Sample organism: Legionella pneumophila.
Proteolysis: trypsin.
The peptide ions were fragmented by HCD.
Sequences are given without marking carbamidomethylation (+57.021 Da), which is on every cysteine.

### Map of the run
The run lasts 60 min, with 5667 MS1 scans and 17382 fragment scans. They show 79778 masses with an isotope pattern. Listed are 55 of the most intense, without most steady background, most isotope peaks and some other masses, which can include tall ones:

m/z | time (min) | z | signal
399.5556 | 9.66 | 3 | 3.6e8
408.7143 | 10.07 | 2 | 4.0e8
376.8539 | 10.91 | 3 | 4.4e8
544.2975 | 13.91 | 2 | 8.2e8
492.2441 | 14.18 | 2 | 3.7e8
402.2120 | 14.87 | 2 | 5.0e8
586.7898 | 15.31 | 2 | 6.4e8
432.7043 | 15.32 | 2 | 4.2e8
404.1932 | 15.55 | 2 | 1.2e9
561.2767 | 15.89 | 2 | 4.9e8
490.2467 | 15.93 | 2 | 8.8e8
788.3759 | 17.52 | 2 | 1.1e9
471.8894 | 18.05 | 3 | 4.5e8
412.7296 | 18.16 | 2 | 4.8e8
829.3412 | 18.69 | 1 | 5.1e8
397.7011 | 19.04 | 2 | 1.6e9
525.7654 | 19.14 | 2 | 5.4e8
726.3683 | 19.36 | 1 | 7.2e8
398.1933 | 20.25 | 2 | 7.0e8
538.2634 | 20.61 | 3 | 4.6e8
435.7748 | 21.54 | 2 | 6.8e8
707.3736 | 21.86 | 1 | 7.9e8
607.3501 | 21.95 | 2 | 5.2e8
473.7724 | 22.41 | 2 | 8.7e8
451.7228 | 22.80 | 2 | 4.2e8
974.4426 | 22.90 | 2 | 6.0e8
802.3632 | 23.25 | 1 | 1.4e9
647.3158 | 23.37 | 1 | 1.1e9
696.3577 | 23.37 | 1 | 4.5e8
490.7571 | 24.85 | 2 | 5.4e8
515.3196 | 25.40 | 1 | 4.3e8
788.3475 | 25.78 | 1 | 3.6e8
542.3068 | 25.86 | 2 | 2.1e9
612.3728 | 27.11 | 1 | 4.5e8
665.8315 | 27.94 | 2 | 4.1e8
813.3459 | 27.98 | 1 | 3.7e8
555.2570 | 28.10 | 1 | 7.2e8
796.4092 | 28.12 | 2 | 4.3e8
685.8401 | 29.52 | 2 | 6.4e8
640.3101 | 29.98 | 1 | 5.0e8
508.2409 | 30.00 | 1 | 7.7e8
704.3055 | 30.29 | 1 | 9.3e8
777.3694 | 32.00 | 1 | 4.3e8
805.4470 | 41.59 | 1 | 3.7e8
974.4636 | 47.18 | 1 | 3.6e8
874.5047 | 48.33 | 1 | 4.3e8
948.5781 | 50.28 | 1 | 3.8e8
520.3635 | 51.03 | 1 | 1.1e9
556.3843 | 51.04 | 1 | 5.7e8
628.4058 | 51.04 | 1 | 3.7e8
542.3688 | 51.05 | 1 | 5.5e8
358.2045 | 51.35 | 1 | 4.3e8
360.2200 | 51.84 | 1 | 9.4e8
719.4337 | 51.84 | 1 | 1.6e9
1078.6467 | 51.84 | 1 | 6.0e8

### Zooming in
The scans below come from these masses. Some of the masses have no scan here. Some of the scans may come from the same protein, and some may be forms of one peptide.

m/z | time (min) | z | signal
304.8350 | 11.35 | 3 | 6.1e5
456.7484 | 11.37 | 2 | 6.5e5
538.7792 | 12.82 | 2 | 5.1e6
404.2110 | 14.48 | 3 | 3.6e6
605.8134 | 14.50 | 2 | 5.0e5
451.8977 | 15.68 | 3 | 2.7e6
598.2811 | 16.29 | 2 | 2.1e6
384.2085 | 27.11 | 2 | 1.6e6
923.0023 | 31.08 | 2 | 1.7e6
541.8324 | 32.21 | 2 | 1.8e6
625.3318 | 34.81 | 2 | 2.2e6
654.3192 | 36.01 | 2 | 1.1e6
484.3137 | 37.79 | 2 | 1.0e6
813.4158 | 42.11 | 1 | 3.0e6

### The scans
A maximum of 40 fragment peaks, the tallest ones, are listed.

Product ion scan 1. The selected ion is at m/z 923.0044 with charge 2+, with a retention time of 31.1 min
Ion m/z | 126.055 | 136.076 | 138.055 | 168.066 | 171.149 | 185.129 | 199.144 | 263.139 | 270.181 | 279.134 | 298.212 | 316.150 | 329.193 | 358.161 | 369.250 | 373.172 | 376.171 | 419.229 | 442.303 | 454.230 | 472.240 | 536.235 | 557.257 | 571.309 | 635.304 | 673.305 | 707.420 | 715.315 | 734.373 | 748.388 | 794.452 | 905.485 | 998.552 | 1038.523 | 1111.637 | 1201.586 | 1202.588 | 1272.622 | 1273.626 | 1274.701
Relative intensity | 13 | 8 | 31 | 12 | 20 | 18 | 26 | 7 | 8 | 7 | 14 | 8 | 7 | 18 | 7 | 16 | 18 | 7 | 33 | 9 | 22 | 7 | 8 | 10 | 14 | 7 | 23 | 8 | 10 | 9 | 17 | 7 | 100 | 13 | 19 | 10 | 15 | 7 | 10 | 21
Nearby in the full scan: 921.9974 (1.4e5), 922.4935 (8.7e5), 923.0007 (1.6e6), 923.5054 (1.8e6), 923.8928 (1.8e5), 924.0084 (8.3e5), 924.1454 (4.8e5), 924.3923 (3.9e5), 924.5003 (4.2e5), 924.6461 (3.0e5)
Match: VVASDVYIPTQTEPVVK, high
Source protein: DNA-directed RNA polymerase subunit beta' (rpoC, Q5ZYP9)
Marked peaks: y9+ at 998.552; y4+ at 442.303; b2+ at 199.144; b5+ at 472.240; y11+ at 1274.701; a2+ at 171.149; y10+ at 1111.637; int. VASD at 373.172; b7+ at 734.373; b6+ at 571.309; b5-H2O+ at 454.230; Y immonium at 136.076; int. PTQTE at 557.257; b3+ at 270.181; int. VY at 263.139

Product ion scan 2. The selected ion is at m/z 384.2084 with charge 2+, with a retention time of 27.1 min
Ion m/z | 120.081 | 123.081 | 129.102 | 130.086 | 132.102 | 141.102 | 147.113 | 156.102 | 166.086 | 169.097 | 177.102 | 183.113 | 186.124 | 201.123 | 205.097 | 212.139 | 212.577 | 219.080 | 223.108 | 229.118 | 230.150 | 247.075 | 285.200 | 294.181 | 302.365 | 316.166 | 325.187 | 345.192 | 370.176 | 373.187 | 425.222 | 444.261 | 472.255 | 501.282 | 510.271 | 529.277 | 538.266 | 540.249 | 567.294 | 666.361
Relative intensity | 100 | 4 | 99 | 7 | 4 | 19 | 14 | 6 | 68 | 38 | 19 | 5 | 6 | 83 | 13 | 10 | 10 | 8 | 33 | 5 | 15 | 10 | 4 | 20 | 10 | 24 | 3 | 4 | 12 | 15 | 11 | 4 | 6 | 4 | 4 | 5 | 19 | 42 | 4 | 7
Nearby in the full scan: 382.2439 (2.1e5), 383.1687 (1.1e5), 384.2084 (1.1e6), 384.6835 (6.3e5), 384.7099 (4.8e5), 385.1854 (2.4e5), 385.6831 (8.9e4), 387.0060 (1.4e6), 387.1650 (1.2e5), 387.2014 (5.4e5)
Match: TKPAFGF, very high
Source protein: Carbamoyl phosphate synthase small chain (carA, Q5ZTY5)
Marked peaks: F immonium at 120.081; y1+ at 166.086; y2+ at 223.108; int. PAF at 316.166; y5+ at 538.266; b2+ at 230.150; int. PAFG at 373.187; y2-H2O+ at 205.097; y3+ at 370.176; b2-H2O+ at 212.139; y6+ at 666.361; int. KPAF at 444.261

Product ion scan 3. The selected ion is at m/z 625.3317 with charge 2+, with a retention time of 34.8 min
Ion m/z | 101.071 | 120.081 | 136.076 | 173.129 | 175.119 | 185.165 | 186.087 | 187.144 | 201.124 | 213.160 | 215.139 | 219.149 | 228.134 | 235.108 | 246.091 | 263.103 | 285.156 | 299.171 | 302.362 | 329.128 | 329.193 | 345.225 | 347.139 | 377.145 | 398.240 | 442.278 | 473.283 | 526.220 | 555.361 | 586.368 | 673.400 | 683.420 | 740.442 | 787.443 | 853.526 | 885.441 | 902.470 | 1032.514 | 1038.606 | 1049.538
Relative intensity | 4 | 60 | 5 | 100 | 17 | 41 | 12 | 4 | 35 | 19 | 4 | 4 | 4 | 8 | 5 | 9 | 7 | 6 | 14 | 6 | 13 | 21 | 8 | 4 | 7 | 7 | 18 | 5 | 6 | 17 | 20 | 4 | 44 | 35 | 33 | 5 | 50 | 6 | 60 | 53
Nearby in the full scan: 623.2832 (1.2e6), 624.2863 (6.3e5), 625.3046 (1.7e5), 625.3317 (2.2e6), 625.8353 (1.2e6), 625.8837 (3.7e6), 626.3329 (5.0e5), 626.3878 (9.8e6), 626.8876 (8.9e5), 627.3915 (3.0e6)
Match: SLFDNSLQGIR, very high
Source protein: Carbamoyl phosphate synthase small chain (carA, Q5ZTY5)
Marked peaks: a2+ at 173.129; F immonium at 120.081; y9+ at 1049.538; y8+ at 902.470; y7+ at 787.443; b2+ at 201.124; y3+ at 345.225; y6+ at 673.400; y4+ at 473.283; y1+ at 175.119; y5+ at 586.368; int. QG at 186.087; int. FD at 263.103; int. FD-CO at 235.108; int. LQG at 299.171; y9-NH3+ at 1032.514; y8-NH3+ at 885.441; int. FDN at 377.145; Q immonium at 101.071
Probably mixed in: IVGQLGQILGPR [z=2] - b2+ at 213.160; y3+ at 329.193; b4+ at 398.240; y4+ at 442.278; y5+ at 555.361; y6+ at 683.420; y7+ at 740.442; y8+ at 853.526; y10+ at 1038.606

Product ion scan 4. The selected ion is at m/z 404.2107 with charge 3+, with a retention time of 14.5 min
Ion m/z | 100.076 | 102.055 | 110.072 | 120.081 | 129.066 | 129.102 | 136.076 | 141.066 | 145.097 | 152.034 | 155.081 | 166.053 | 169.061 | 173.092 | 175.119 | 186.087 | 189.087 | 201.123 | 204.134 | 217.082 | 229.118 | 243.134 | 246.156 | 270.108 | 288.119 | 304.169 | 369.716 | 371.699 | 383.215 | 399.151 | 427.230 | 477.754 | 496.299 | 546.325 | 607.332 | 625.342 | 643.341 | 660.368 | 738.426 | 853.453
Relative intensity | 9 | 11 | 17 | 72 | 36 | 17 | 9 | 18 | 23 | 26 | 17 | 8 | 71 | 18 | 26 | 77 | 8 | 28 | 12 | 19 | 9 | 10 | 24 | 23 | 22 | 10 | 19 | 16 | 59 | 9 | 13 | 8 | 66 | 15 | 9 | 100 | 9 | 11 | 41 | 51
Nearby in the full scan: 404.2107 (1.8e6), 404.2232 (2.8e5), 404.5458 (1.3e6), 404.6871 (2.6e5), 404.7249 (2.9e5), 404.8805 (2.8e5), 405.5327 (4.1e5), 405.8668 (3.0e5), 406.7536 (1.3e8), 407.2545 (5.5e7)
Match: GQATDIEIHAR, very high
Source protein: ATP-dependent Clp protease proteolytic subunit (clpP, Q5ZUD9)
Marked peaks: y5+ at 625.342; b2+ at 186.087; b2-NH3+ at 169.061; y4+ at 496.299; y3+ at 383.215; y7+ at 853.453; y6+ at 738.426; int. DI-CO at 201.123; y1+ at 175.119; y2+ at 246.156; int. AT-CO at 145.097; int. ATD-H2O at 270.108; int. ATD at 288.119; int. TD at 217.082; y6++ at 369.716; int. AT at 173.092; H immonium at 110.072; int. AT-H2O at 155.081; y7++ at 427.230; E immonium at 102.055; int. IE at 243.134; y5-H2O++ at 304.169; int. DI at 229.118; y5-H2O+ at 607.332; y8++ at 477.754; int. TD-CO at 189.087

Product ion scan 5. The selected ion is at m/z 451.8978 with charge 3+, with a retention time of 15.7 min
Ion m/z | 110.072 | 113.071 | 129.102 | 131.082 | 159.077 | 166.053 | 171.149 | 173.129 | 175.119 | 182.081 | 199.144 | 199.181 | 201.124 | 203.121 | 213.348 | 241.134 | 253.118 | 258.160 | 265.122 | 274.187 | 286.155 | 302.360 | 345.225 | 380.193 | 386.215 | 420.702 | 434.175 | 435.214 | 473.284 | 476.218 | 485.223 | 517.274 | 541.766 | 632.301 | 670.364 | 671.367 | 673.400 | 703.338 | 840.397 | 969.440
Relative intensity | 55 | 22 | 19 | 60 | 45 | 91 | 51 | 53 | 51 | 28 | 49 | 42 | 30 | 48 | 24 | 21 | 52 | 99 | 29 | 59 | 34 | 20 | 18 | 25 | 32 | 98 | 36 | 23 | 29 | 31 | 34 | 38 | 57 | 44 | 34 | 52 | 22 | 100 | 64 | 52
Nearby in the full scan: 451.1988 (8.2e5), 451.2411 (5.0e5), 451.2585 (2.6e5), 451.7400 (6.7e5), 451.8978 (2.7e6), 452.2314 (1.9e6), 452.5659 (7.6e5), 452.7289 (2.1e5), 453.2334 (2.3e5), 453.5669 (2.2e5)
Match: ASIIEHADNEVR, very high
Source protein: DNA-directed RNA polymerase subunit beta' (rpoC, Q5ZYP9)
Marked peaks: y6+ at 703.338; y7++ at 420.702; y7+ at 840.397; a2+ at 131.082; y2+ at 274.187; y9++ at 541.766; H immonium at 110.072; int. SI-CO at 173.129; y8+ at 969.440; y1+ at 175.119; b2+ at 159.077; y5+ at 632.301; y4+ at 517.274; y8++ at 485.223; y8-H2O++ at 476.218; int. SI at 201.124; int. IEH at 380.193

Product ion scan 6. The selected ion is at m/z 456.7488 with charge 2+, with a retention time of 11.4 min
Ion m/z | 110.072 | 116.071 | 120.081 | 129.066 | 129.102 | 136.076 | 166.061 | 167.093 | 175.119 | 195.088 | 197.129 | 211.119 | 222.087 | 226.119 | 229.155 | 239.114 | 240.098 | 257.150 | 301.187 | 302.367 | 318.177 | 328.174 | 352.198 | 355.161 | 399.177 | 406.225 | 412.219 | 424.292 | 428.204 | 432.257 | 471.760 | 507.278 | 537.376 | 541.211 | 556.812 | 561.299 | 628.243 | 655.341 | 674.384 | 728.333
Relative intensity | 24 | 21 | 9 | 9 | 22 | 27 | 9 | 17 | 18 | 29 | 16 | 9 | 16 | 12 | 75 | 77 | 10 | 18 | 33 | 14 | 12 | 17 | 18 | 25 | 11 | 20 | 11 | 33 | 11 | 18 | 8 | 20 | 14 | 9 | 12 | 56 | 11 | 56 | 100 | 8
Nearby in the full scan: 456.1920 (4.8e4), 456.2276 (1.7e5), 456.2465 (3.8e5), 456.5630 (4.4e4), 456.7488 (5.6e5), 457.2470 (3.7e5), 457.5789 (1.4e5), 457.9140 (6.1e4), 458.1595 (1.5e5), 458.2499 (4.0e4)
Match: THIEISGR, very high
Source protein: Alkaline phosphatase family protein (JBJ86_07680, A0AAN5T1J1)
Marked peaks: y6+ at 674.384; b2+ at 239.114; y5+ at 561.299; H immonium at 110.072; y7++ at 406.225; b3+ at 352.198; y4+ at 432.257; y1+ at 175.119; a2+ at 211.119

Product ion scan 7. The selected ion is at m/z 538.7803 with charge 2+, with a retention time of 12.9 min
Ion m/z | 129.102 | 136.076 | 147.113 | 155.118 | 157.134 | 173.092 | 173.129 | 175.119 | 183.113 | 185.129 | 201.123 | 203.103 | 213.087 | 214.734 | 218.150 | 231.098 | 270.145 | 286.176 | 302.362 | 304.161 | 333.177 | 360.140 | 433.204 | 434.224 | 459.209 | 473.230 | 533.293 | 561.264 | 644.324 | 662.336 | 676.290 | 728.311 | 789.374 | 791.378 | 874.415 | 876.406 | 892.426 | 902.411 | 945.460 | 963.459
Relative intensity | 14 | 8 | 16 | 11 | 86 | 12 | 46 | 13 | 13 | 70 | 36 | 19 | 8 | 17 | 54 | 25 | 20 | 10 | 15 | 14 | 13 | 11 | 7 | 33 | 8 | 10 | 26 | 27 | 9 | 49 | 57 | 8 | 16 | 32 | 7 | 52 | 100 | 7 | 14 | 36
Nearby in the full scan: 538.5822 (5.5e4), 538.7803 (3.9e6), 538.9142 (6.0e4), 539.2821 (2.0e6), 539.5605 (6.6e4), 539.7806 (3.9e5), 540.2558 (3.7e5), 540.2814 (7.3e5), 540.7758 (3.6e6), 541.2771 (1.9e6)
Match: IATEEVTDAK, very high
Source protein: DNA-directed RNA polymerase subunit beta' (rpoC, Q5ZYP9)
Marked peaks: y8+ at 892.426; a2+ at 157.134; b2+ at 185.129; y2+ at 218.150; y6+ at 662.336; y2-NH3+ at 201.123; y9+ at 963.459; y4+ at 434.224; y7+ at 791.378; y5+ at 533.293; int. TE at 231.098; int. TE-CO at 203.103; y1+ at 147.113; y1-H2O+ at 129.102; y9-H2O+ at 945.460; y3+ at 333.177; int. AT at 173.092; int. TEE at 360.140; y9-H2O++ at 473.230; b3+ at 286.176; y6-H2O+ at 644.324; int. TE-H2O at 213.087; int. TEEV at 459.209; y8-H2O+ at 874.415

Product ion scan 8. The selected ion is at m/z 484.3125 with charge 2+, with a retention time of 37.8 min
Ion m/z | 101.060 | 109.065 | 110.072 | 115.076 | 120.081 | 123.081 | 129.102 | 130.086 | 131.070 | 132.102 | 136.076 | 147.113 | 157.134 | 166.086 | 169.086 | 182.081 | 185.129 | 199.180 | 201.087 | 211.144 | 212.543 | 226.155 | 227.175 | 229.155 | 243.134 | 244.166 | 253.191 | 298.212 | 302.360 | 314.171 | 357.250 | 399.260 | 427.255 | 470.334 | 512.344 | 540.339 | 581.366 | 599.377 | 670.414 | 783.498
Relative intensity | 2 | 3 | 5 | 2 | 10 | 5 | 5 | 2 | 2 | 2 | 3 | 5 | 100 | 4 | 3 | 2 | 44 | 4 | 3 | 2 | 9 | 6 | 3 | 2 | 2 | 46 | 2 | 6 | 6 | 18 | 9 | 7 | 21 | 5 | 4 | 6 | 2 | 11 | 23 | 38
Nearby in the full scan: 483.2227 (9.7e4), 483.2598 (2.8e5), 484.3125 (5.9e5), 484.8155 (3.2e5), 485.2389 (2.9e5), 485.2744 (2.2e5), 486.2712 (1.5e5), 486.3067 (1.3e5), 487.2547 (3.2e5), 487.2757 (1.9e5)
Match: AILAEILPK, very high
Source protein: DNA-directed RNA polymerase subunit beta' (rpoC, Q5ZYP9)
Marked peaks: a2+ at 157.134; y2+ at 244.166; b2+ at 185.129; y7+ at 783.498; y6+ at 670.414; int. ILAE at 427.255; int. LAE at 314.171; y5+ at 599.377; y3+ at 357.250; y2-H2O+ at 226.155; b3+ at 298.212; y1+ at 147.113; y4+ at 470.334; y1-H2O+ at 129.102; int. IL-CO at 199.180; int. IL at 227.175; int. AE at 201.087; y1-NH3+ at 130.086; int. EI at 243.134; int. LP at 211.144; y5-H2O+ at 581.366

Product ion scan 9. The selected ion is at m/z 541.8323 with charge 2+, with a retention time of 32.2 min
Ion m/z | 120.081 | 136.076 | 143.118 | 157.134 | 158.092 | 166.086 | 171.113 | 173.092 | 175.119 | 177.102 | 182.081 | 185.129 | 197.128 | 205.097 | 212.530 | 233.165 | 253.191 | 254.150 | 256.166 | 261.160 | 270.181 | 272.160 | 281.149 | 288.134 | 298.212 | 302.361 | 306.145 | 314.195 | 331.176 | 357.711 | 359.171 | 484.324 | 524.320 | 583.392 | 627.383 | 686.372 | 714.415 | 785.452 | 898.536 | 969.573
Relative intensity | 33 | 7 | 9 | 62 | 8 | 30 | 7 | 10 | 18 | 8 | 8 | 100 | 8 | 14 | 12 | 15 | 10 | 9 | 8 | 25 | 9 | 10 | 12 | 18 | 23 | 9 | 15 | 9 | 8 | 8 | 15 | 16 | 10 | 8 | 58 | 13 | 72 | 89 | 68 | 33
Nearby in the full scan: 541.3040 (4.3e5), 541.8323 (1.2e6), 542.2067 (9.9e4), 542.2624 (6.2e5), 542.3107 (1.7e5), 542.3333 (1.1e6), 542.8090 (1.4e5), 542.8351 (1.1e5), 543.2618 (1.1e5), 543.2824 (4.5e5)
Match: IALASPELIR, very high
Source protein: DNA-directed RNA polymerase subunit beta' (rpoC, Q5ZYP9)
Marked peaks: b2+ at 185.129; y7+ at 785.452; y6+ at 714.415; y8+ at 898.536; a2+ at 157.134; y5+ at 627.383; y9+ at 969.573; b3+ at 298.212; y1+ at 175.119; int. LAS at 272.160; y5++ at 314.195; int. LAS-H2O at 254.150; y6++ at 357.711; y1-NH3+ at 158.092; int. ALA at 256.166

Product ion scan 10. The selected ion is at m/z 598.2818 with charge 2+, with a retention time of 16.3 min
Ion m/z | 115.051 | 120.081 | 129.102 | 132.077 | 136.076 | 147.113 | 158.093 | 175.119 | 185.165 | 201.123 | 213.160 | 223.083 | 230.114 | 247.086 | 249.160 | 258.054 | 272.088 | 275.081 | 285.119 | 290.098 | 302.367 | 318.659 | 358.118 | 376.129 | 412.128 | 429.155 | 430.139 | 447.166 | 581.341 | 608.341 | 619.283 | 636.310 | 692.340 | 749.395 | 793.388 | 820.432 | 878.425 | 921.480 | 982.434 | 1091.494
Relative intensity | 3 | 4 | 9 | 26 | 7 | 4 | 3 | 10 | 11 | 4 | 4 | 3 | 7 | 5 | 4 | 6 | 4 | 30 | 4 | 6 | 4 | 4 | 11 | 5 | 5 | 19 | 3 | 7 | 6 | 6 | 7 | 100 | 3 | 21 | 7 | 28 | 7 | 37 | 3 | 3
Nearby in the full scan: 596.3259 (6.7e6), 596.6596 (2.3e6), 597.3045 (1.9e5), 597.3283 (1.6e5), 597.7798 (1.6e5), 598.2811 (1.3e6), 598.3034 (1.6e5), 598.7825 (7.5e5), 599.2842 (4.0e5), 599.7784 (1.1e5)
Match: NCTAIPSNYR, very high
Source protein: Carbamoyl phosphate synthase small chain (carA, Q5ZTY5)
Marked peaks: y5+ at 636.310; y8+ at 921.480; b2+ at 275.081; y7+ at 820.432; y6+ at 749.395; b4-H2O+ at 429.155; b3-H2O+ at 358.118; y1+ at 175.119; b4+ at 447.166; Y immonium at 136.076; y5-NH3+ at 619.283; b2-NH3+ at 258.054; a2+ at 247.086; b3+ at 376.129; y5++ at 318.659; b4-NH3+ at 430.139; y1-NH3+ at 158.093

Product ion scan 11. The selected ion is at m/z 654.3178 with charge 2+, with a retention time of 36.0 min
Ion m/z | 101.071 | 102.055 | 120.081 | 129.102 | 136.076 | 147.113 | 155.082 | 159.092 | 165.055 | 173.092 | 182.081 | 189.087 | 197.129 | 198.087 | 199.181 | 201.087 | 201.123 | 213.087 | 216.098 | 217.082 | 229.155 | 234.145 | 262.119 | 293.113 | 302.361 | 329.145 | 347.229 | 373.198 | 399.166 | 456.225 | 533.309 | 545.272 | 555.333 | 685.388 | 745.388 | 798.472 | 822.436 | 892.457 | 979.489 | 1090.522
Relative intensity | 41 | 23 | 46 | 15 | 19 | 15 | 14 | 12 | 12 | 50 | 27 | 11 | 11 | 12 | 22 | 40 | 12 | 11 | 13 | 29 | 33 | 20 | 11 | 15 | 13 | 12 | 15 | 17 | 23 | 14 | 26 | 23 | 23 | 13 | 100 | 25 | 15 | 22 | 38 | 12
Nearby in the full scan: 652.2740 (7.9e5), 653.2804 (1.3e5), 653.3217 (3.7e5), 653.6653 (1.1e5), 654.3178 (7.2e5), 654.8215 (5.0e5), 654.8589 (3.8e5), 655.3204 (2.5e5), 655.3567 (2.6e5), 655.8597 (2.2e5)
Match: AEQSFPDWLSK, very high
Source protein: Carbamoyl phosphate synthase small chain (carA, Q5ZTY5)
Marked peaks: y6+ at 745.388; a2+ at 173.092; F immonium at 120.081; Q immonium at 101.071; b2+ at 201.087; y8+ at 979.489; y4+ at 533.309; int. PDW at 399.166; E immonium at 102.055; y9-H2O++ at 545.272; y7+ at 892.457; y2+ at 234.145; y6++ at 373.198; y1-H2O+ at 129.102; y3+ at 347.229; y1+ at 147.113; int. QS at 216.098; b3+ at 329.145; int. LS at 201.123; W immonium at 159.092; y9-NH3+ at 1090.522; int. QS-H2O at 198.087; int. PD at 213.087

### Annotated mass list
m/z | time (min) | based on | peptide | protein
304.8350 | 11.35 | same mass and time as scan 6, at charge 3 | THIEISGR | Alkaline phosphatase family protein (A0AAN5T1J1)
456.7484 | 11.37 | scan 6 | THIEISGR | Alkaline phosphatase family protein (A0AAN5T1J1)
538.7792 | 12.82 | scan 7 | IATEEVTDAK | rpoC
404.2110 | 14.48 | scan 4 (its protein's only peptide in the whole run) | GQATDIEIHAR | clpP (rests on one peptide)
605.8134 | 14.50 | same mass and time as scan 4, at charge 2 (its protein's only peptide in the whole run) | GQATDIEIHAR | clpP (rests on one peptide)
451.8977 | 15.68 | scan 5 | ASIIEHADNEVR | rpoC
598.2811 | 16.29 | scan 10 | NCTAIPSNYR | carA
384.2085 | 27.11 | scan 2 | TKPAFGF | carA
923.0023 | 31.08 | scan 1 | VVASDVYIPTQTEPVVK | rpoC
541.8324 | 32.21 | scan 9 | IALASPELIR | rpoC
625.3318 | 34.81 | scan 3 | SLFDNSLQGIR | carA
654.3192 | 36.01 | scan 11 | AEQSFPDWLSK | carA
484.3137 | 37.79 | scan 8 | AILAEILPK | rpoC
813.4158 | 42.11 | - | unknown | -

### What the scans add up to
- Scans 1, 5, 7, 8 and 9: 5 peptides of DNA-directed RNA polymerase subunit beta' (rpoC, Q5ZYP9). These scans cover residues 22-31, 571-579, 645-656, 695-704 and 837-853 of its 1401 residues.
- Scans 2, 3, 10 and 11: 4 peptides of Carbamoyl phosphate synthase small chain (carA, Q5ZTY5). These scans cover residues 89-109, 330-340 and 343-349 of its 374 residues.